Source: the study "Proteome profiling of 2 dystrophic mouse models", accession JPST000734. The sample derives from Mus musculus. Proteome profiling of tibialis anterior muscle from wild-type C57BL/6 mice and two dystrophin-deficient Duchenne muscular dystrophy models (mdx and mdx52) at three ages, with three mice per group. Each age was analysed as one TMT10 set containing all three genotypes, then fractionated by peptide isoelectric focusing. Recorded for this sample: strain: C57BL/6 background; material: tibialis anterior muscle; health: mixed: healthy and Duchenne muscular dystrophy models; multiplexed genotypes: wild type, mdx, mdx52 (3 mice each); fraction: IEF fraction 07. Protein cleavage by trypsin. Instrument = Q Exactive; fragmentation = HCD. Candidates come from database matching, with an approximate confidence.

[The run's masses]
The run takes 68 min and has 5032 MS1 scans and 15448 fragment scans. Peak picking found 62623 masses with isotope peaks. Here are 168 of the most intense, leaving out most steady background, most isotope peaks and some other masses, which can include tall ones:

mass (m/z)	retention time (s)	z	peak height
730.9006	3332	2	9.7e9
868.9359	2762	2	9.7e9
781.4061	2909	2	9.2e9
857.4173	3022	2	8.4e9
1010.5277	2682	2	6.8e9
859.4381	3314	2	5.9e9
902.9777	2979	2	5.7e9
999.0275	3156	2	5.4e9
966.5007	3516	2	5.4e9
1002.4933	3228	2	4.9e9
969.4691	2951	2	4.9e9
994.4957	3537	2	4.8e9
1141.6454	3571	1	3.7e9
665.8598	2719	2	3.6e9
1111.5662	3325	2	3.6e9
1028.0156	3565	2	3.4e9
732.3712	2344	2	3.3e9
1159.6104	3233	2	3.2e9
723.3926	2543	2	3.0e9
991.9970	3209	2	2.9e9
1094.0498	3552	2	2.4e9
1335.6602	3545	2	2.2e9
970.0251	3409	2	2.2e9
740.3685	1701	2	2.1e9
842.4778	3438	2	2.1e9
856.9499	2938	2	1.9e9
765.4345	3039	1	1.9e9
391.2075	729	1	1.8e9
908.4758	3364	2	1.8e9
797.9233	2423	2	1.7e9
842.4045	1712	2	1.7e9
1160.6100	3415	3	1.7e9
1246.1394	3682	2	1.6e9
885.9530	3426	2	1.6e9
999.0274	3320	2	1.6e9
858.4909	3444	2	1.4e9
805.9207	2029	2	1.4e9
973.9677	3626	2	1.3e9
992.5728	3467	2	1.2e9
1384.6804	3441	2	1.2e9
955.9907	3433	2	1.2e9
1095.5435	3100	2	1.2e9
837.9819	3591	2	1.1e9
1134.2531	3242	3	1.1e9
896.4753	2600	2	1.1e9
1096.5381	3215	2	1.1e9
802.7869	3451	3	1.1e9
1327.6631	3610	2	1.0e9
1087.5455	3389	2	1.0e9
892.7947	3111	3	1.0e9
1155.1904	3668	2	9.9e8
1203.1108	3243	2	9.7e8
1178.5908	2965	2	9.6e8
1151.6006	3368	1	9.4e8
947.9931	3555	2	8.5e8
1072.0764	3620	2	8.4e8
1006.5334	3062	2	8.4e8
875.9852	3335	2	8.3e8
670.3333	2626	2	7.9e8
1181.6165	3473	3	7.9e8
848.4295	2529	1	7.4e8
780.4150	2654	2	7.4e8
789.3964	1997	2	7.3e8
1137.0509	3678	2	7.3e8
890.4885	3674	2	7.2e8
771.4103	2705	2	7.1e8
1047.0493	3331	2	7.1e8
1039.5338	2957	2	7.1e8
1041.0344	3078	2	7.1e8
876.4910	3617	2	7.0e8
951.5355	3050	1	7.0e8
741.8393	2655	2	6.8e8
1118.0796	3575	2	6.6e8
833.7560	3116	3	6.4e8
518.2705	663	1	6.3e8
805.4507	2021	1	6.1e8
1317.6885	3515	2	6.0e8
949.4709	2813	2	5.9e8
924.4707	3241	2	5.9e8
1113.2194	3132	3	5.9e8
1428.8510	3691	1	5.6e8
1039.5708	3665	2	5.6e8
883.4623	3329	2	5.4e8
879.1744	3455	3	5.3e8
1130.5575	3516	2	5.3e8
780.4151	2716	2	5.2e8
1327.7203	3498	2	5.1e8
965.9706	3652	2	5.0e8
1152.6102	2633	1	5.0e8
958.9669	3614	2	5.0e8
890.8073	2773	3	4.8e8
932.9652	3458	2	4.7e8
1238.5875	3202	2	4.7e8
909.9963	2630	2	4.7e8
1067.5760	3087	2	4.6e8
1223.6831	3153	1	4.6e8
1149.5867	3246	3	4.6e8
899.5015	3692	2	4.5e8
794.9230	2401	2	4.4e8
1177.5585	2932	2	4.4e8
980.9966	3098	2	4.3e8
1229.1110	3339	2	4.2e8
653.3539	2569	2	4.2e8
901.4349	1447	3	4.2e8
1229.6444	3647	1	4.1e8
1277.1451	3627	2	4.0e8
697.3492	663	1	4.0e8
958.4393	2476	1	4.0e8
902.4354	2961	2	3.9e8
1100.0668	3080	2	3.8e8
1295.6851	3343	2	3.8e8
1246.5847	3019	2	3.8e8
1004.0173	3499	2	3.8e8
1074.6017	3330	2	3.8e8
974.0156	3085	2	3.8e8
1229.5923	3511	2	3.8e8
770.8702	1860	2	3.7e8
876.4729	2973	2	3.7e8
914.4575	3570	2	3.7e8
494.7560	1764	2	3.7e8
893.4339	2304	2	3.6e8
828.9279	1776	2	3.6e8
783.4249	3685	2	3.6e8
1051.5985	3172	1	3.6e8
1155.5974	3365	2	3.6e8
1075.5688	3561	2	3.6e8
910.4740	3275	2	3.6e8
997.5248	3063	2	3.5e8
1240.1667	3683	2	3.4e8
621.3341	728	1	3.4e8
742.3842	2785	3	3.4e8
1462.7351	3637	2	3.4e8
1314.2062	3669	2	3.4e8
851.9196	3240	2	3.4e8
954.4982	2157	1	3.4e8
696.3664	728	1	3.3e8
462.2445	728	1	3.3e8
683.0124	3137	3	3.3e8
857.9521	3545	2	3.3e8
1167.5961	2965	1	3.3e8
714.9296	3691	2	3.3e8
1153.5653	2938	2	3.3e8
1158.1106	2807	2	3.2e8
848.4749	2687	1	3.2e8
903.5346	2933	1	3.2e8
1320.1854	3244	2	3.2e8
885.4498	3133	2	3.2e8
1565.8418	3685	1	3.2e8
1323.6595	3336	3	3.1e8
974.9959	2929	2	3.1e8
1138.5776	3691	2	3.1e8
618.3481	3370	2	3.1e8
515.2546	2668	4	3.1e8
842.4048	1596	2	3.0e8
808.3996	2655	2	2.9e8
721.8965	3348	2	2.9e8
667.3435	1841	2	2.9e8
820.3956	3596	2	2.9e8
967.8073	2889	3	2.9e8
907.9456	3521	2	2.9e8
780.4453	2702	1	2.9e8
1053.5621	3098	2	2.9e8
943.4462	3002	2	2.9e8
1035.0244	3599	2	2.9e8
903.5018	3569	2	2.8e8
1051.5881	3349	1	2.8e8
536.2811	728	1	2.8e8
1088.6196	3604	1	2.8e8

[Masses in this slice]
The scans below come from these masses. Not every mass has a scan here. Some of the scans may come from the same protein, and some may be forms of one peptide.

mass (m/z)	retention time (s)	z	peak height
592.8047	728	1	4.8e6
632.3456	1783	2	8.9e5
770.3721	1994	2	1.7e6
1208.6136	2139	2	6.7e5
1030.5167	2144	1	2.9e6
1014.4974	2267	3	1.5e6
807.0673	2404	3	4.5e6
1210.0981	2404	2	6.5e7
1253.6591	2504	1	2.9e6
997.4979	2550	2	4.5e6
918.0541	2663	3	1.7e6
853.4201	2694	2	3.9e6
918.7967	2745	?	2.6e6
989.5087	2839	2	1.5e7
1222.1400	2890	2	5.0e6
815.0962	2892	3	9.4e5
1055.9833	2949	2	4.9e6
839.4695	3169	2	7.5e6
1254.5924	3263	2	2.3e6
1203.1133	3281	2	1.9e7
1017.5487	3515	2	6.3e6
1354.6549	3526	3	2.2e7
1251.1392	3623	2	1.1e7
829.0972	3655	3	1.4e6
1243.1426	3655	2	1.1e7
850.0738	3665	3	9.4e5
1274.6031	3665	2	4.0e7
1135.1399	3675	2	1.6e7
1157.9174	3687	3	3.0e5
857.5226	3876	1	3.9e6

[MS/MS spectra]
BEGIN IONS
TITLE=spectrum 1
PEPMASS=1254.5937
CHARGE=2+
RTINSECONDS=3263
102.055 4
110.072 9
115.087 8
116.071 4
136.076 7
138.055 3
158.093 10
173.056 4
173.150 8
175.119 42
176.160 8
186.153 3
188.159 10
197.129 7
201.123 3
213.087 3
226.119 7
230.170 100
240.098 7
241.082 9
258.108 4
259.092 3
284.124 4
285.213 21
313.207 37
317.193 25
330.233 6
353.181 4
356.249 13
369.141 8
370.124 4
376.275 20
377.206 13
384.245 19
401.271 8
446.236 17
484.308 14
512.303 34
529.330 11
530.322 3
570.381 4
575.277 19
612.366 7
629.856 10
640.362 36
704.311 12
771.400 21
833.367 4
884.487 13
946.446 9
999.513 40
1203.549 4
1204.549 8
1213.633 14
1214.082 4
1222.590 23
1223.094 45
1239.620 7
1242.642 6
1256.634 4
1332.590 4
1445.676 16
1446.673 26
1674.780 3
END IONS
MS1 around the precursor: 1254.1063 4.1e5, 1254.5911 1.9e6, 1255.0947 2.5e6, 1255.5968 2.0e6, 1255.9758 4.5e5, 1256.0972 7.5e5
Best candidate: (+229.16)-M(+15.99)AQQMLDLEEQLEEEEAAR - strong
Peak annotations: 175.12: y1, 317.19: y3, 446.24: y4, 575.28: y5, 833.37: y7, 946.45: y8, 1203.55: y10, 1332.59: y11, 1445.68: y12, 377.21: b1, 158.09: y1-NH3, 384.25: b2-CH4SO, 512.30: b3-CH4SO, 640.36: b4-CH4SO, 771.40: b5-CH4SO, 884.49: b6-CH4SO, 999.51: b7-CH4SO, 1222.59: p-CH4SO^2, 102.06: imm. E, 230.17: tag ion, 1223.09: p-CH4SO^2+i, 1446.67: y12+i

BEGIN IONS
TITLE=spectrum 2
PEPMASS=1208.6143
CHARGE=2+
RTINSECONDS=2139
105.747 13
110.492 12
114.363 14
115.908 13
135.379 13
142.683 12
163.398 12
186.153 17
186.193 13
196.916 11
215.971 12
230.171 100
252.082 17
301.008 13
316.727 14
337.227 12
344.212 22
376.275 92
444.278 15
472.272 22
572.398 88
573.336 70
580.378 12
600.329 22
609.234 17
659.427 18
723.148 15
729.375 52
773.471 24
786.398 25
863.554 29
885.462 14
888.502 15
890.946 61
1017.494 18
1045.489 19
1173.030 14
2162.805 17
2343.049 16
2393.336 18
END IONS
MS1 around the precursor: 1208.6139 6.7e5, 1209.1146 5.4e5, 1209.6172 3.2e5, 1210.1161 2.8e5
Best candidate: (+229.16)-NQQEGVC(+57.02)PEGSIDNSPVK(+229.16) - very strong
Peak annotations: 376.28: y1, 572.40: y3, 659.43: y4, 773.47: y5, 888.50: y6, 344.21: b1, 472.27: b2, 600.33: b3, 729.38: b4, 786.40: b5, 885.46: b6, 1045.49: b7, 444.28: a2, 1017.49: a7, 230.17: tag ion

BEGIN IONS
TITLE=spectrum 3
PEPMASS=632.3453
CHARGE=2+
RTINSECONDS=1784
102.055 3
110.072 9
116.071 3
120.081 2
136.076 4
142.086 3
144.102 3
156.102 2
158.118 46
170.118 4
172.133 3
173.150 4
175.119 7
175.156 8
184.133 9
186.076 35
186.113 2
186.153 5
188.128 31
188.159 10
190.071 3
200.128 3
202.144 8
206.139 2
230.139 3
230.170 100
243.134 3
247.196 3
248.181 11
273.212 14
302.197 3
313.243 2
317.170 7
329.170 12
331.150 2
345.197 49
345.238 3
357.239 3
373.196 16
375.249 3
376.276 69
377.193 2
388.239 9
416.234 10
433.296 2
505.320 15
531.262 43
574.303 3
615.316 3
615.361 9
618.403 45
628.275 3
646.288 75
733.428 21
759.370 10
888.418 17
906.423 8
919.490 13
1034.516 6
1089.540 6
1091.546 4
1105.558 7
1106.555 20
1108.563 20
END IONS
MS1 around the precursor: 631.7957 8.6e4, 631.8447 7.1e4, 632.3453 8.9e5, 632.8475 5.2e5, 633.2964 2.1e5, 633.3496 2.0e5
Best candidate: (+229.16)-DADDLEK(+229.16) - very strong
Peak annotations: 376.28: y1, 505.32: y2, 618.40: y3, 733.43: y4, 919.49: y6, 345.20: b1, 416.23: b2, 531.26: b3, 646.29: b4, 759.37: b5, 888.42: b6, 628.28: b4-H2O, 388.24: a2, 243.13: int LE, 102.06: imm. E, 230.17: tag ion

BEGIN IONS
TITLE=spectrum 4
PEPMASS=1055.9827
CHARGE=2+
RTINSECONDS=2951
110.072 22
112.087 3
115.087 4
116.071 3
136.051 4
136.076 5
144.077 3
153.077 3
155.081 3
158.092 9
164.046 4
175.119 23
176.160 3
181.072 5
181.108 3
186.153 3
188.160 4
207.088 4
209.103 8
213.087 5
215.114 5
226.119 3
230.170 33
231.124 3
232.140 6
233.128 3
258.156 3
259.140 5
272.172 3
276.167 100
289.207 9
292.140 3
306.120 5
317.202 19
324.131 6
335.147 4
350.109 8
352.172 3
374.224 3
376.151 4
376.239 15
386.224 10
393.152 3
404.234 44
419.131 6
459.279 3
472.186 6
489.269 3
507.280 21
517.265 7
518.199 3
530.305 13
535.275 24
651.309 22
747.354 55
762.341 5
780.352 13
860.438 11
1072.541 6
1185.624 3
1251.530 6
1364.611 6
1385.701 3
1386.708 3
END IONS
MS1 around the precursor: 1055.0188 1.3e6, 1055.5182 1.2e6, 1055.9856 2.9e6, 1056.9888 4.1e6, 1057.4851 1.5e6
Best candidate: (+229.16)-SSMPDLPGAMDEPYDTR - very strong
Peak annotations: 175.12: y1, 276.17: y2, 651.31: y5, 780.35: y6, 1251.53: y11, 1364.61: y12, 317.20: b1, 404.23: b2, 535.28: b3, 747.35: b5, 860.44: b6, 158.09: y1-NH3, 258.16: y2-H2O, 259.14: y2-NH3, 762.34: y6-H2O, 386.22: b2-H2O, 517.27: b3-H2O, 289.21: a1, 376.24: a2, 507.28: a3, 155.08: int PG, 213.09: int PD, 226.12: int PGA, 376.15: int PYD, 472.19: int PGAMD, 112.09: imm. R-NH3, 136.08: imm. Y, 230.17: tag ion

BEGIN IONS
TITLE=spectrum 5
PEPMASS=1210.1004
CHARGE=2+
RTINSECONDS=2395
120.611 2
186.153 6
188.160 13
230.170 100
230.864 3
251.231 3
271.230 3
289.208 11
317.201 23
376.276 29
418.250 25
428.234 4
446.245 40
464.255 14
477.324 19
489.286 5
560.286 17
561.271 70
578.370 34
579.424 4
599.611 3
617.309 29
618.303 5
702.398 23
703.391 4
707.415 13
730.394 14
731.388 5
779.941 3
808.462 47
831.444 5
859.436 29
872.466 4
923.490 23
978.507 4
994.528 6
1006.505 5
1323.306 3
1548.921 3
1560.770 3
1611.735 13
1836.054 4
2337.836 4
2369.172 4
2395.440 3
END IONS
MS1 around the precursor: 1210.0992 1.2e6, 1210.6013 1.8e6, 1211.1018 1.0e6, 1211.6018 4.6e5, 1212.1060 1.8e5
Best candidate: (+229.16)-SENGLEFTSSGSAN(+0.98)TETTK(+229.16) - very strong
Peak annotations: 376.28: y1, 477.32: y2, 578.37: y3, 707.42: y4, 808.46: y5, 923.49: y6, 994.53: y7, 1560.77: y13, 317.20: b1, 446.25: b2, 560.29: b3, 617.31: b4, 730.39: b5, 859.44: b6, 1006.51: b7, 1611.74: b14, 428.23: b2-H2O, 289.21: a1, 418.25: a2, 702.40: a5, 831.44: a6, 978.51: a7, 230.17: tag ion

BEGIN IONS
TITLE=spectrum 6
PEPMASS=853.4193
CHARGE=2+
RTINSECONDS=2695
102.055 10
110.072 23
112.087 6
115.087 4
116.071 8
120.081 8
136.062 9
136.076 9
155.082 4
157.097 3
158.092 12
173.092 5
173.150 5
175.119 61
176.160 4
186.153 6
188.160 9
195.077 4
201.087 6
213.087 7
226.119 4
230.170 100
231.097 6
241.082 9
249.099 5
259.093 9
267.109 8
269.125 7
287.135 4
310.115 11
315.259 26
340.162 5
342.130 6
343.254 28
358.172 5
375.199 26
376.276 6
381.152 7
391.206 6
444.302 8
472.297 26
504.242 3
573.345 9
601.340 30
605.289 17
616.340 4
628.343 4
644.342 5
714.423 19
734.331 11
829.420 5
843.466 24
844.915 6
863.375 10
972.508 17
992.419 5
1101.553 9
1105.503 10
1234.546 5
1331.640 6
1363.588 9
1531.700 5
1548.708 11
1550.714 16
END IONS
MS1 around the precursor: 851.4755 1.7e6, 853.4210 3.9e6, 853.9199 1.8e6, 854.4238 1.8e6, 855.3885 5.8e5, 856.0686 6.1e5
Best candidate: (+229.16)-IEELEEETEAER - moderate
Peak annotations: 175.12: y1, 375.20: y3, 504.24: y4, 605.29: y5, 734.33: y6, 863.38: y7, 992.42: y8, 1105.50: y9, 1234.55: y10, 1363.59: y11, 343.25: b1, 472.30: b2, 601.34: b3, 714.42: b4, 843.47: b5, 972.51: b6, 1101.55: b7, 1331.64: b9, 158.09: y1-NH3, 287.14: y2-NH3, 358.17: y3-NH3, 315.26: a1, 444.30: a2, 573.35: a3, 844.92: p-NH3^2, 173.09: int EA-CO, 201.09: int EA, 213.09: int ET-H2O, 231.10: int ET, 241.08: int EE-H2O, 259.09: int EE, 102.06: imm. E, 112.09: imm. R-NH3, 230.17: tag ion

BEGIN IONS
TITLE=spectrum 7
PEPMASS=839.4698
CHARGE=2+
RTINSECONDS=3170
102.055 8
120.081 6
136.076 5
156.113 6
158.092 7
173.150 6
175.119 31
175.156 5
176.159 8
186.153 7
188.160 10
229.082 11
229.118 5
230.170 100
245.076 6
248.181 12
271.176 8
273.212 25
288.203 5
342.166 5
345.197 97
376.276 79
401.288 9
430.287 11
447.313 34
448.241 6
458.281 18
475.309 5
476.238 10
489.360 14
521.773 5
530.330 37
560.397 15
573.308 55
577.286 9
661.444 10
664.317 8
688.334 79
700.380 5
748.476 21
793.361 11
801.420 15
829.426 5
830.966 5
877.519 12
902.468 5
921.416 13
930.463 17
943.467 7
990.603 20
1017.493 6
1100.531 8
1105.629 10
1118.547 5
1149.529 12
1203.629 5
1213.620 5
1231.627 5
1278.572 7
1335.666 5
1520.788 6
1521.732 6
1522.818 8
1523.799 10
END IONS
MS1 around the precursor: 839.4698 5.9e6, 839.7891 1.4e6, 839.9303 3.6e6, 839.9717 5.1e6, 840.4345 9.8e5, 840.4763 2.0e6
Best candidate: (+229.16)-DIDDLESTLAK(+229.16) - moderate
Peak annotations: 376.28: y1, 447.31: y2, 560.40: y3, 661.44: y4, 748.48: y5, 877.52: y6, 990.60: y7, 1105.63: y8, 345.20: b1, 458.28: b2, 573.31: b3, 688.33: b4, 801.42: b5, 930.46: b6, 1017.49: b7, 1118.55: b8, 1231.63: b9, 1203.63: y9-NH3, 1100.53: b8-H2O, 1213.62: b9-H2O, 430.29: a2, 902.47: a6, 229.12: int ID, 102.06: imm. E, 230.17: tag ion

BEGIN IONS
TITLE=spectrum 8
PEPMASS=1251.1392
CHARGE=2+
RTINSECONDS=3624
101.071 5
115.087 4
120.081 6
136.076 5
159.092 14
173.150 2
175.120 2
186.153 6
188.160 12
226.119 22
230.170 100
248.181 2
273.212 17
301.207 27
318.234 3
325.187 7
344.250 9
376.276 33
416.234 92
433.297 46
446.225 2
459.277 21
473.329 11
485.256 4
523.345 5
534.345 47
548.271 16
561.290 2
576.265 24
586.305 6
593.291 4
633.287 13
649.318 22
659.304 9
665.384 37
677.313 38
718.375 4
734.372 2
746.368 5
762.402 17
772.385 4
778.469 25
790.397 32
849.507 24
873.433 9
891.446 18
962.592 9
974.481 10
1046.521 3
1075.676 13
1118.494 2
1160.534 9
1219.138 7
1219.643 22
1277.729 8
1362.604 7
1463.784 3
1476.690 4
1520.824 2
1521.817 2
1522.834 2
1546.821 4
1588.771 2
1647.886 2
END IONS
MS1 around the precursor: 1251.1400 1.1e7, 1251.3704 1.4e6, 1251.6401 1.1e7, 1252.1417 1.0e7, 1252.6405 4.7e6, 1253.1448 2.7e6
Best candidate: (+229.16)-ADC(+57.02)TITM(+15.99)ADSDLLALMTGK(+229.16) - very strong
Peak annotations: 376.28: y1, 433.30: y2, 534.35: y3, 665.38: y4, 778.47: y5, 849.51: y6, 962.59: y7, 1075.68: y8, 1277.73: y10, 301.21: b1, 416.23: b2, 576.27: b3, 677.31: b4, 790.40: b5, 891.45: b6, 1647.89: y14-CH4SO, 659.30: b4-H2O, 772.39: b5-H2O, 873.43: b6-H2O, 974.48: b7-CH4SO, 1362.60: b11-CH4SO, 1588.77: b13-CH4SO, 273.21: a1, 548.27: a3, 649.32: a4, 762.40: a5, 1219.14: p-CH4SO^2, 230.17: tag ion

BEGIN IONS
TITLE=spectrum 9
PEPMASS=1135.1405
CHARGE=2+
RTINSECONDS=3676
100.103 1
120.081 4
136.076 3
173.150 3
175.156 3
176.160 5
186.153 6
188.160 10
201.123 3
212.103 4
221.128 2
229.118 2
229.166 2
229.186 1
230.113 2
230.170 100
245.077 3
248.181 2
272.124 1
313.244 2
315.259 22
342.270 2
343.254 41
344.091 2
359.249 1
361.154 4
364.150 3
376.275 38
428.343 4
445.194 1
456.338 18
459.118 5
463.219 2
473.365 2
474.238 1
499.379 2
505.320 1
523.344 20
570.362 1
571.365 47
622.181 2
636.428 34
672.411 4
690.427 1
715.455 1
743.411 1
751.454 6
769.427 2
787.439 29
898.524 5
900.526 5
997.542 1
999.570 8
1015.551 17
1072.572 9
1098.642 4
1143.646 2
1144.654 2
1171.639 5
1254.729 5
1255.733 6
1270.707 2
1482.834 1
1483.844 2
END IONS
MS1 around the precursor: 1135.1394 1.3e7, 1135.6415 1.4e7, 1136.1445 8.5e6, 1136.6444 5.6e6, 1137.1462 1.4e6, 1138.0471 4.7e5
Best candidate: (+229.16)-LLDTDLDGVVTFDLFK(+229.16) - very strong
Peak annotations: 376.28: y1, 523.34: y2, 636.43: y3, 751.45: y4, 898.52: y5, 999.57: y6, 1098.64: y7, 1254.73: y9, 1482.83: y11, 343.25: b1, 456.34: b2, 571.37: b3, 672.41: b4, 787.44: b5, 900.53: b6, 1015.55: b7, 1072.57: b8, 1171.64: b9, 1270.71: b10, 359.25: y1-NH3, 769.43: b5-H2O, 997.54: b7-H2O, 315.26: a1, 428.34: a2, 1143.65: a9, 201.12: int VT, 229.12: int LD, 272.12: int DGV, 364.15: int TFD, 445.19: int LDTD, 463.22: int VTFD, 120.08: imm. F, 230.17: tag ion, 1144.65: a9+i, 1255.73: y9+i, 1483.84: y11+i

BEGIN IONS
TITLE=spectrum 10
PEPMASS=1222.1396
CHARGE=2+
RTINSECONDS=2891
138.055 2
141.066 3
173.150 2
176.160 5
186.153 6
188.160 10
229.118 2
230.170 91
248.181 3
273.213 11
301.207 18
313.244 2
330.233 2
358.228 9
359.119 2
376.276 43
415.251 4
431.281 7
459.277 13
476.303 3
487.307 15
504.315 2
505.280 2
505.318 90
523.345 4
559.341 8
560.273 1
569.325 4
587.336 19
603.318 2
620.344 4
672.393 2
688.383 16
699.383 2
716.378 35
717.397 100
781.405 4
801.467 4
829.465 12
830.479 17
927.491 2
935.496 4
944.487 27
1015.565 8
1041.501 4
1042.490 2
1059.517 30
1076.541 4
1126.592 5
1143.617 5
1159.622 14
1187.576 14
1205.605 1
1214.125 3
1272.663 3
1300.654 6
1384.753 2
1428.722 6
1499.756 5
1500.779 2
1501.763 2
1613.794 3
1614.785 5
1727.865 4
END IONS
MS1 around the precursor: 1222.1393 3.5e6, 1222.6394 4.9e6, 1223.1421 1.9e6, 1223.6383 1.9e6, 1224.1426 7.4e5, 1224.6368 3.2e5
Best candidate: (+229.16)-AGTQELDDQIQANLPDEK(+229.16) - very strong
Peak annotations: 376.28: y1, 505.32: y2, 620.34: y3, 717.40: y4, 830.48: y5, 1015.57: y7, 1143.62: y8, 1384.75: y10, 301.21: b1, 358.23: b2, 459.28: b3, 587.34: b4, 716.38: b5, 829.47: b6, 944.49: b7, 1059.52: b8, 1187.58: b9, 1300.65: b10, 1428.72: b11, 1499.76: b12, 1613.79: b13, 487.31: y2-H2O, 603.32: y3-NH3, 699.38: y4-H2O, 927.49: y6-NH3, 1126.59: y8-NH3, 569.33: b4-H2O, 1041.50: b8-H2O, 1042.49: b8-NH3, 273.21: a1, 330.23: a2, 431.28: a3, 559.34: a4, 688.38: a5, 801.47: a6, 1272.66: a10, 229.12: int LD, 359.12: int DDQ, 230.17: tag ion, 1614.79: b13+i

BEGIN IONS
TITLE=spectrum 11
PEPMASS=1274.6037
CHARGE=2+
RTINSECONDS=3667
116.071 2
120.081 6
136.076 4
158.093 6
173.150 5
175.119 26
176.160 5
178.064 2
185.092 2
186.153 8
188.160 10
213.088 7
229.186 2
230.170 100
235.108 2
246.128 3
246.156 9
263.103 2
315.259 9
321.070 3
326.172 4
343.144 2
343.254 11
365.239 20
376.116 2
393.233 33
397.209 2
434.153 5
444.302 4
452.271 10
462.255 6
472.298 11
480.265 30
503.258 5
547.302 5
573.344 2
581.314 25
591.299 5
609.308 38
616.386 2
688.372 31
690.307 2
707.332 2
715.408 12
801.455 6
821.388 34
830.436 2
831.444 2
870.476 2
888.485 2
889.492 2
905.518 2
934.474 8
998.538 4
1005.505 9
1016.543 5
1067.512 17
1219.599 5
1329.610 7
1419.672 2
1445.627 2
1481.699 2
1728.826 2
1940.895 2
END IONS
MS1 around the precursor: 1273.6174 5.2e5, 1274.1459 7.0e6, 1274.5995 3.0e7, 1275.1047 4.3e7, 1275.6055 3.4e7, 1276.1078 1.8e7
Best candidate: (+229.16)-YSEPDLAVDFDNFVC(+57.02)C(+57.02)LVR - very strong
Peak annotations: 175.12: y1, 547.30: y4, 707.33: y5, 1067.51: y8, 1329.61: y10, 393.23: b1, 480.27: b2, 609.31: b3, 821.39: b5, 934.47: b6, 1005.51: b7, 1219.60: b9, 1481.70: b11, 158.09: y1-NH3, 690.31: y5-NH3, 462.26: b2-H2O, 591.30: b3-H2O, 365.24: a1, 452.27: a2, 581.31: a3, 185.09: int PD-CO, 213.09: int PD, 235.11: int DF-CO, 263.10: int DF, 321.07: int C(+57.02)C(+57.02), 326.17: int PDL, 397.21: int PDLA, 434.15: int C(+57.02)C(+57.02)L, 120.08: imm. F, 136.08: imm. Y, 230.17: tag ion

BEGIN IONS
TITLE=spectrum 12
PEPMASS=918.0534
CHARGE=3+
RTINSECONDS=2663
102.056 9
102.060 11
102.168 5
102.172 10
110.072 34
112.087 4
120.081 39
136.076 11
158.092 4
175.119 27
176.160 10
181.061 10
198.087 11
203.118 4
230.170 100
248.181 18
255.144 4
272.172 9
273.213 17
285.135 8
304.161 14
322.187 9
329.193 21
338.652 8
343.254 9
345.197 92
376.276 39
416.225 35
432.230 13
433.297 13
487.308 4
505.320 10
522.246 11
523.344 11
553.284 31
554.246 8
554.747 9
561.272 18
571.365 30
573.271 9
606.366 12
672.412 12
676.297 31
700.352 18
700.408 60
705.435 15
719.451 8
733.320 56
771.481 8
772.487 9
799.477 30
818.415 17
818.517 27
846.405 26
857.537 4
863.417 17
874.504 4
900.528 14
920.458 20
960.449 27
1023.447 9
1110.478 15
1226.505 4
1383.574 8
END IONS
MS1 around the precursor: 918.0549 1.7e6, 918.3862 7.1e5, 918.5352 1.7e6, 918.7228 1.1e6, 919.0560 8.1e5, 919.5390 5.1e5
Best candidate: (+229.16)-N(+0.98)SEDGLNM(+15.99)FDGTDSC(+57.02)YFHSGPR - very strong
Peak annotations: 175.12: y1, 272.17: y2, 329.19: y3, 416.23: y4, 553.28: y5, 700.35: y6, 863.42: y7, 1023.45: y8, 1110.48: y9, 1383.57: y12, 345.20: b1, 432.23: b2, 561.27: b3, 676.30: b4, 733.32: b5, 846.41: b6, 960.45: b7, 158.09: y1-NH3, 255.14: y2-NH3, 285.14: int FH, 102.06: imm. E, 110.07: imm. H, 112.09: imm. R-NH3, 120.08: imm. F, 136.08: imm. Y, 230.17: tag ion

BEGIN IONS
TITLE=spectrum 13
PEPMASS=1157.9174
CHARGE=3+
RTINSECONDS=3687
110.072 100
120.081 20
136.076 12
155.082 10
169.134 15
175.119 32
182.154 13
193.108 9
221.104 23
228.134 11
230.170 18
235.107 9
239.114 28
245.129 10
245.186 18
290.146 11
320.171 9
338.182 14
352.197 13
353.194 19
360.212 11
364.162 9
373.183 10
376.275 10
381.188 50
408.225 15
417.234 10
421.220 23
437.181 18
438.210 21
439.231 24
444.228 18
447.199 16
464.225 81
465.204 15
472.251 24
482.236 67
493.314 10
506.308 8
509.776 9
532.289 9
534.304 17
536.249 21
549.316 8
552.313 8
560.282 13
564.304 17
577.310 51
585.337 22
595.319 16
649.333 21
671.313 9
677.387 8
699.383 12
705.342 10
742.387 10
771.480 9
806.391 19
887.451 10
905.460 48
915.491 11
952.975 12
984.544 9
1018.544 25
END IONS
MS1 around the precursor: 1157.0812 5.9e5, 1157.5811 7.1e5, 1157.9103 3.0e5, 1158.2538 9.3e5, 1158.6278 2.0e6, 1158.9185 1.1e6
Best candidate: (+229.16)-SVC(+57.02)ETVLM(+15.99)DFDALVQAQTGLGTAAVIVM(+15.99)DR - strong
Peak annotations: 175.12: y1, 290.15: y2, 437.18: y3, 536.25: y4, 649.33: y5, 705.34: b4, 806.39: b5, 905.46: b6, 1018.54: b7, 373.18: y3-CH4SO, 472.25: y4-CH4SO, 585.34: y5-CH4SO, 984.54: y10-CH4SO, 887.45: b6-H2O, 120.08: imm. F, 230.17: tag ion

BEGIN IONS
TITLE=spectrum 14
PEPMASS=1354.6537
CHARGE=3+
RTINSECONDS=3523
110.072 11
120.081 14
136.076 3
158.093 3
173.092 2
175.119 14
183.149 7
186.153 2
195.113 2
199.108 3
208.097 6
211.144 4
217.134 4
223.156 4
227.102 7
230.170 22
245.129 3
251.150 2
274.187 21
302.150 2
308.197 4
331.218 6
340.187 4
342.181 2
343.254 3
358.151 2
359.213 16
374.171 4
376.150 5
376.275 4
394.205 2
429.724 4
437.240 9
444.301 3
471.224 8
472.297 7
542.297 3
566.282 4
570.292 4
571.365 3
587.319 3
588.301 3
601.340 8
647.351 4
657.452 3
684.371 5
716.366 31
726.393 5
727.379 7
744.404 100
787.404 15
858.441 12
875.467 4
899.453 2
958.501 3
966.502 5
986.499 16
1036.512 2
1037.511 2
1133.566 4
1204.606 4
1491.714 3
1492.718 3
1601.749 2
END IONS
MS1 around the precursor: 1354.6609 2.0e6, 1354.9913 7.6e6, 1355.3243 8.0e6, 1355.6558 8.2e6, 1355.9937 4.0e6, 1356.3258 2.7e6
Best candidate: (+229.16)-EIEDAAQFATADPEPPLEELGYHIYSSDPPFEVR - strong
Peak annotations: 175.12: y1, 274.19: y2, 647.35: y5, 744.40: y6, 359.21: b1, 472.30: b2, 601.34: b3, 716.37: b4, 787.40: b5, 858.44: b6, 986.50: b7, 1133.57: b8, 1204.61: b9, 1491.71: b12, 158.09: y1-NH3, 726.39: y6-H2O, 727.38: y6-NH3, 331.22: a1, 444.30: a2, 958.50: a7, 173.09: int AT, 183.15: int PL-CO, 195.11: int PP, 199.11: int PE-CO, 211.14: int PL, 217.13: int PF-CO, 223.16: int HI-CO, 227.10: int PE, 245.13: int PF, 251.15: int HI, 308.20: int PPL, 340.19: int PLE, 342.18: int PPF, 358.15: int GYH, 374.17: int PFE, 437.24: int EPPL, 471.22: int PPFE, 566.28: int PPLEE, 570.29: int PPFEV, 110.07: imm. H, 120.08: imm. F, 136.08: imm. Y, 230.17: tag ion, 1492.72: b12+i

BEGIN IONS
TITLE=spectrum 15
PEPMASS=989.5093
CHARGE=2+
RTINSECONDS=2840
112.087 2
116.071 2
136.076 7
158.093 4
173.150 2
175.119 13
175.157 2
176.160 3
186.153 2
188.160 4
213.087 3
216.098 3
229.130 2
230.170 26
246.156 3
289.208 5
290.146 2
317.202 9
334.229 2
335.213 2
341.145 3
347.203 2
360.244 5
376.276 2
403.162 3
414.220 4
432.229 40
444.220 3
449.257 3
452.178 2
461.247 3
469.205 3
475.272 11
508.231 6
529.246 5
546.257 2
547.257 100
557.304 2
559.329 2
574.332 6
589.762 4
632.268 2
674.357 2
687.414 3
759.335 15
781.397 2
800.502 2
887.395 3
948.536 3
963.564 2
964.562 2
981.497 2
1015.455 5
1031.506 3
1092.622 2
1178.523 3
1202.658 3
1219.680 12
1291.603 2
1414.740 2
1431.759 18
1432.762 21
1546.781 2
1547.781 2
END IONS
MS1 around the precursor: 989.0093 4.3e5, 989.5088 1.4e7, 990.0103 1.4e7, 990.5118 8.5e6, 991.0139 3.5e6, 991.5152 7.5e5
Best candidate: (+229.16)-SDDPDQQYLILNTAR - very strong
Peak annotations: 175.12: y1, 246.16: y2, 347.20: y3, 461.25: y4, 574.33: y5, 687.41: y6, 800.50: y7, 963.56: y8, 1219.68: y10, 1431.76: y12, 1546.78: y13, 317.20: b1, 432.23: b2, 547.26: b3, 759.34: b5, 887.40: b6, 1015.46: b7, 1178.52: b8, 1291.60: b9, 158.09: y1-NH3, 229.13: y2-NH3, 444.22: y4-NH3, 557.30: y5-NH3, 1202.66: y10-NH3, 1414.74: y12-NH3, 414.22: b2-H2O, 529.25: b3-H2O, 289.21: a1, 213.09: int DP, 216.10: int NT, 341.15: int PDQ, 469.21: int PDQQ, 632.27: int PDQQY, 112.09: imm. R-NH3, 136.08: imm. Y, 230.17: tag ion, 1432.76: y12+i, 1547.78: y13+i

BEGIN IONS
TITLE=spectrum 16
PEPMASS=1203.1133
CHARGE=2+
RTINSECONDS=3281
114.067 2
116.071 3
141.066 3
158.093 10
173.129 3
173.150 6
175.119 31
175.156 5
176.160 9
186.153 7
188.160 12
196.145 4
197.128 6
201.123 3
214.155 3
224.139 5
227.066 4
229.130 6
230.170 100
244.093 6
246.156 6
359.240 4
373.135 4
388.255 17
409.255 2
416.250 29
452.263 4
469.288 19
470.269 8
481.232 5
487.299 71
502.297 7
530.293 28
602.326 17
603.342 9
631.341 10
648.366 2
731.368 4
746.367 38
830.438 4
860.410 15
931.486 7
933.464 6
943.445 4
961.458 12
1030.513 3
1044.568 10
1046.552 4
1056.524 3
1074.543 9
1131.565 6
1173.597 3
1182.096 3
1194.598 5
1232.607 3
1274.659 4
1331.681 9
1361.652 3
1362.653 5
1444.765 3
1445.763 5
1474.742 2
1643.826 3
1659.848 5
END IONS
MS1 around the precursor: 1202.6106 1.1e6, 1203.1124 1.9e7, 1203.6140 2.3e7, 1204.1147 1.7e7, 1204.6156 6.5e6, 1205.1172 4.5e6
Best candidate: (+229.16)-WNTDNTLGTEITVEDQLAR - very strong
Peak annotations: 175.12: y1, 246.16: y2, 359.24: y3, 487.30: y4, 602.33: y5, 731.37: y6, 830.44: y7, 931.49: y8, 1044.57: y9, 1274.66: y11, 1331.68: y12, 1444.77: y13, 1659.85: y15, 416.25: b1, 530.29: b2, 631.34: b3, 746.37: b4, 860.41: b5, 961.46: b6, 1074.54: b7, 1131.57: b8, 1232.61: b9, 1361.65: b10, 1474.74: b11, 158.09: y1-NH3, 229.13: y2-NH3, 469.29: y4-H2O, 470.27: y4-NH3, 943.45: b6-H2O, 1056.52: b7-H2O, 388.26: a1, 502.30: a2, 603.34: a3, 933.46: a6, 1046.55: a7, 1194.60: p-NH3^2, 173.13: int TV-CO, 201.12: int TV, 244.09: int DQ, 373.14: int EDQ, 230.17: tag ion, 1445.76: y13+i

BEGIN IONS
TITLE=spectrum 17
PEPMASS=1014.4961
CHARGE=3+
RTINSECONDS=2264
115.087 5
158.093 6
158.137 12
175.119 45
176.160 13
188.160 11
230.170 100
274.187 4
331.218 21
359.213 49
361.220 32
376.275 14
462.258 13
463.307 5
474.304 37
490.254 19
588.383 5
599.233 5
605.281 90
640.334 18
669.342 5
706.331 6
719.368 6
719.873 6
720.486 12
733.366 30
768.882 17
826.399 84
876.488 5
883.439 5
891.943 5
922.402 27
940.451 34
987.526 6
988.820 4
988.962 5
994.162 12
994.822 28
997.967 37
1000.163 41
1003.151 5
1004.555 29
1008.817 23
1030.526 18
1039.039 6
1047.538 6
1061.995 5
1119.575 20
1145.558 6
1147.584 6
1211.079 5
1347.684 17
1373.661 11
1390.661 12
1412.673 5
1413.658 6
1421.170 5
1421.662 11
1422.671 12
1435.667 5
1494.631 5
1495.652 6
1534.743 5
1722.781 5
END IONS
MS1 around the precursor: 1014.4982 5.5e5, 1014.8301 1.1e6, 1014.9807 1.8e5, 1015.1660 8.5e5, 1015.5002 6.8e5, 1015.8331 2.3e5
Best candidate: (+229.16)-EMDTSEK(+229.16)GEADLDDQSSN(+0.98)RLSVR - weak or (+229.16)-EMDTSEK(+229.16)GEADLDDQ(+0.98)SSNRLSVR - very weak
Peak annotations (top candidate): 175.12: y1, 274.19: y2, 361.22: y3, 474.30: y4, 359.21: b1, 490.25: b2, 605.28: b3, 706.33: b4, 922.40: b6, 640.33: b7^2, 733.37: b9^2, 768.88: b10^2, 826.40: b11^2, 940.45: b13^2, 997.97: b14^2, 1062.00: b15^2, 158.09: y1-NH3, 1030.53: y9-NH3, 1145.56: y10-NH3, 1373.66: y12-NH3, 988.96: b14-H2O^2, 331.22: a1, 462.26: a2, 1008.82: p-NH3^3, 230.17: tag ion

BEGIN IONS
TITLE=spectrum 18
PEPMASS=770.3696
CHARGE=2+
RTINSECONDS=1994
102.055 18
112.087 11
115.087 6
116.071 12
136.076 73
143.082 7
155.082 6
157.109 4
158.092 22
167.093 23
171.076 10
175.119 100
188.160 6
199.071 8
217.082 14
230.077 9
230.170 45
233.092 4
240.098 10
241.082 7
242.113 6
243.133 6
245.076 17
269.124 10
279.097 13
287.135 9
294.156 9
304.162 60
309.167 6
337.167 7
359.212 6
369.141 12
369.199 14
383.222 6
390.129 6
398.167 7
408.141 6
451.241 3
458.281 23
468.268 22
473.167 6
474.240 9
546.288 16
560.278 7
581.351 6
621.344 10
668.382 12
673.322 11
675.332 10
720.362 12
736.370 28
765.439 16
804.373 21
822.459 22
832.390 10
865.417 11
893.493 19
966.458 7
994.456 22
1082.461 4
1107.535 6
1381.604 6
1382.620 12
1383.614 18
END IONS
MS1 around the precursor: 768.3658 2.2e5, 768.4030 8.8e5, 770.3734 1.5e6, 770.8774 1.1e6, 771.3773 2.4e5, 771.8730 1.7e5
Best candidate: (+229.16)-K(+100.02)YDEELEER - strong
Peak annotations: 175.12: y1, 304.16: y2, 546.29: y4, 675.33: y5, 804.37: y6, 1082.46: y8, 458.28: b1, 621.34: b2, 736.37: b3, 865.42: b4, 994.46: b5, 1107.54: b6, 157.11: y1-H2O, 158.09: y1-NH3, 287.14: y2-NH3, 966.46: a5, 217.08: int DE-CO, 243.13: int EL, 245.08: int DE, 279.10: int YD, 390.13: int YDE-H2O, 408.14: int YDE, 102.06: imm. E, 112.09: imm. R-NH3, 136.08: imm. Y, 230.17: tag ion

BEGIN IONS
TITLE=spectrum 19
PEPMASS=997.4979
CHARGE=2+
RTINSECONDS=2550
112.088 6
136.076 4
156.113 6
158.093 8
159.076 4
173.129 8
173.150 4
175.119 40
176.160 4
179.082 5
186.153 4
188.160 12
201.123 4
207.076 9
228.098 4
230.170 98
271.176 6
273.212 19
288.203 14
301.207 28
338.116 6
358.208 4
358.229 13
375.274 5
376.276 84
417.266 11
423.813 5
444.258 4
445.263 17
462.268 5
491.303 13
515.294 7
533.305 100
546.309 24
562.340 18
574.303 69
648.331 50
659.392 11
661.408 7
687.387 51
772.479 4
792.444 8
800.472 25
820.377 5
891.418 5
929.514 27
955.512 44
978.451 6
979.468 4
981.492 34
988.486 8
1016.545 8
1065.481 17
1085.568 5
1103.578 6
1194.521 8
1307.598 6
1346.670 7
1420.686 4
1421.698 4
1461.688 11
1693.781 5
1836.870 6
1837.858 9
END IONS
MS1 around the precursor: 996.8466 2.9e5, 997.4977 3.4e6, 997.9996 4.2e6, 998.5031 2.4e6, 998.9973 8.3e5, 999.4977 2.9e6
Best candidate: (+229.16)-AGSELLESSAGDDASSLR - very strong
Peak annotations: 175.12: y1, 288.20: y2, 462.27: y4, 533.31: y5, 648.33: y6, 820.38: y8, 891.42: y9, 978.45: y10, 1065.48: y11, 1194.52: y12, 1307.60: y13, 1420.69: y14, 1693.78: y17, 301.21: b1, 358.23: b2, 445.26: b3, 574.30: b4, 687.39: b5, 800.47: b6, 929.51: b7, 1016.55: b8, 1103.58: b9, 1346.67: b12, 1461.69: b13, 158.09: y1-NH3, 271.18: y2-NH3, 358.21: y3-NH3, 444.26: y4-H2O, 515.29: y5-H2O, 1085.57: b9-H2O, 273.21: a1, 417.27: a3, 546.31: a4, 659.39: a5, 772.48: a6, 988.49: p-H2O^2, 159.08: int SA, 173.13: int SL-CO, 201.12: int SL, 112.09: imm. R-NH3, 230.17: tag ion, 1421.70: y14+i

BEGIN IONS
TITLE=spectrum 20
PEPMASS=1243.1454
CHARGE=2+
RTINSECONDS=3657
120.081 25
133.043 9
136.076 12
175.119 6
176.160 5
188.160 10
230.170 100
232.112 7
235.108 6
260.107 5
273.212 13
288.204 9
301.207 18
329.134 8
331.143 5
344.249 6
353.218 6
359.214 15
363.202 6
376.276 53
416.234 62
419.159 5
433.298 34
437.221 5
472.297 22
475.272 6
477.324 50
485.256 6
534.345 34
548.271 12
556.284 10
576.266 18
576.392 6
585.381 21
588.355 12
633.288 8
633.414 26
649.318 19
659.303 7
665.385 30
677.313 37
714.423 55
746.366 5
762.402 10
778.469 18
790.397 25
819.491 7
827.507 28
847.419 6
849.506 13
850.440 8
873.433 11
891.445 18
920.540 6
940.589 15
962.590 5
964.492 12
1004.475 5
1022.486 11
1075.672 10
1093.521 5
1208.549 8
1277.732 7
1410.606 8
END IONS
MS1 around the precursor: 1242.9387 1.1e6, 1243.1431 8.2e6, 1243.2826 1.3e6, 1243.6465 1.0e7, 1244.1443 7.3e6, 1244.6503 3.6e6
Compared with scan 8, this peptide measures about 15.99 Da lighter. Recurring here: scan 8's y2, y3, y4, y5, y6, y7, y8 and y10.
Best candidate: (+229.16)-ADC(+57.02)TITMADSDLLALMTGK(+229.16) - very strong
Peak annotations: 376.28: y1, 433.30: y2, 534.35: y3, 665.39: y4, 778.47: y5, 849.51: y6, 962.59: y7, 1075.67: y8, 1277.73: y10, 301.21: b1, 416.23: b2, 576.27: b3, 677.31: b4, 790.40: b5, 891.45: b6, 1022.49: b7, 1093.52: b8, 1208.55: b9, 1410.61: b11, 659.30: b4-H2O, 873.43: b6-H2O, 1004.48: b7-H2O, 273.21: a1, 548.27: a3, 649.32: a4, 762.40: a5, 419.16: int TMAD, 133.04: imm. C(cam), 230.17: tag ion

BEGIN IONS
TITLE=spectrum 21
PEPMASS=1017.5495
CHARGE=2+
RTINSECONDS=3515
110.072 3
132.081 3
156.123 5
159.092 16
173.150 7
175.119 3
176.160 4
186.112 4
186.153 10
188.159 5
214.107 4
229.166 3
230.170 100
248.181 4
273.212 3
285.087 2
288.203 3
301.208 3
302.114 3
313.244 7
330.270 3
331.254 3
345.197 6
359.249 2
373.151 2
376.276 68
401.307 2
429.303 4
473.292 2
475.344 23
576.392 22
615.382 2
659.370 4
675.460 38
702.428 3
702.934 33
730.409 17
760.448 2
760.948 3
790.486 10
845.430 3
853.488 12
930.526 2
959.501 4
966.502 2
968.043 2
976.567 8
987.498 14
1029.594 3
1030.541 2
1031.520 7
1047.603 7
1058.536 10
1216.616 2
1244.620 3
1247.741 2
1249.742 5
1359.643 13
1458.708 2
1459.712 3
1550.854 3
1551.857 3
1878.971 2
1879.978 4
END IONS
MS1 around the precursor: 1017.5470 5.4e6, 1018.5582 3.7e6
Best candidate: (+229.16)-LDWDK(+100.02)AWDVTVK(+229.16) - strong
Peak annotations: 376.28: y1, 475.34: y2, 576.39: y3, 675.46: y4, 790.49: y5, 976.57: y6, 1047.60: y7, 987.50: b5, 1058.54: b6, 1244.62: b7, 1359.64: b8, 1458.71: b9, 359.25: y1-NH3, 1029.59: y7-H2O, 959.50: a5, 1030.54: a6, 1216.62: a7, 302.11: int DW, 373.15: int AWD, 159.09: imm. W, 230.17: tag ion, 1459.71: b9+i

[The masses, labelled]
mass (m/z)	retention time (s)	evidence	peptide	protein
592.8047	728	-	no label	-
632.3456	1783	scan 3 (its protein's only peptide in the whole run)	(+229.16)-DADDLEK(+229.16)	Spta1 (rests on one peptide)
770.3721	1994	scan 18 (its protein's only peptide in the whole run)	(+229.16)-K(+100.02)YDEELEER	Tagln (rests on one peptide)
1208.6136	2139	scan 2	(+229.16)-NQQEGVC(+57.02)PEGSIDNSPVK(+229.16)	Tf
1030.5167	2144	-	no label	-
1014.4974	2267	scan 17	(+229.16)-EMDTSEK(+229.16)GEADLDDQSSN(+0.98)RLSVR (uncertain)	Ppp1r12b, if the peptide is right
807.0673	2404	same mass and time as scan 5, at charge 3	(+229.16)-SENGLEFTSSGSAN(+0.98)TETTK(+229.16)	Vdac1
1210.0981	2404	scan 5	(+229.16)-SENGLEFTSSGSAN(+0.98)TETTK(+229.16)	Vdac1
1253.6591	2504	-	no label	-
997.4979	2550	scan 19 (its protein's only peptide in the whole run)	(+229.16)-AGSELLESSAGDDASSLR	Macf1 (rests on one peptide)
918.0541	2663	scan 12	(+229.16)-N(+0.98)SEDGLNM(+15.99)FDGTDSC(+57.02)YFHSGPR	Gbe1
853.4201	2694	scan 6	(+229.16)-IEELEEETEAER (uncertain)	-
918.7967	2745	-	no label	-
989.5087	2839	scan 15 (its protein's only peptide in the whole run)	(+229.16)-SDDPDQQYLILNTAR	Vps35 (rests on one peptide)
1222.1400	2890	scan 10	(+229.16)-AGTQELDDQIQANLPDEK(+229.16)	Capn1
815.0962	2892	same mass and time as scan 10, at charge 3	(+229.16)-AGTQELDDQIQANLPDEK(+229.16)	Capn1
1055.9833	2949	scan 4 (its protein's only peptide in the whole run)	(+229.16)-SSMPDLPGAMDEPYDTR	Kyat1 (rests on one peptide)
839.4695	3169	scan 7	(+229.16)-DIDDLESTLAK(+229.16) (uncertain)	-
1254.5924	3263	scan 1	(+229.16)-M(+15.99)AQQMLDLEEQLEEEEAAR	Myh11
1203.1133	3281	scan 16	(+229.16)-WNTDNTLGTEITVEDQLAR	Vdac1
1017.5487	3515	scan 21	(+229.16)-LDWDK(+100.02)AWDVTVK(+229.16)	Pygm
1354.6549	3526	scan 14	(+229.16)-EIEDAAQFATADPEPPLEELGYHIYSSDPPFEVR	Pdha1
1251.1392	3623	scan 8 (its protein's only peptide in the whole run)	(+229.16)-ADC(+57.02)TITM(+15.99)ADSDLLALMTGK(+229.16)	Scp2 (rests on one peptide)
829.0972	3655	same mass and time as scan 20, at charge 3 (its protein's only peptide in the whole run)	(+229.16)-ADC(+57.02)TITMADSDLLALMTGK(+229.16)	Scp2 (rests on one peptide)
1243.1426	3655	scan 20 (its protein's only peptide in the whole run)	(+229.16)-ADC(+57.02)TITMADSDLLALMTGK(+229.16)	Scp2 (rests on one peptide)
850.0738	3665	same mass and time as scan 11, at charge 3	(+229.16)-YSEPDLAVDFDNFVC(+57.02)C(+57.02)LVR	Capn1
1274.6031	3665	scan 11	(+229.16)-YSEPDLAVDFDNFVC(+57.02)C(+57.02)LVR	Capn1
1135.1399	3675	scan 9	(+229.16)-LLDTDLDGVVTFDLFK(+229.16)	Capn1
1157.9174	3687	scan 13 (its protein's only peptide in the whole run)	(+229.16)-SVC(+57.02)ETVLM(+15.99)DFDALVQAQTGLGTAAVIVM(+15.99)DR	Ndufv1 (rests on one peptide)
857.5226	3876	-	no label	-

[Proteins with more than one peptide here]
- Scans 5 and 16: 2 peptides of Non-selective voltage-gated ion channel VDAC1 (Vdac1, Q60932). These scans cover residues 48-66 and 88-106 of its 296 residues.
- Scans 9, 10 and 11: 3 peptides of Calpain-1 catalytic subunit (Capn1, O35350). These scans cover residues 518-535, 662-680 and 690-705 of its 713 residues.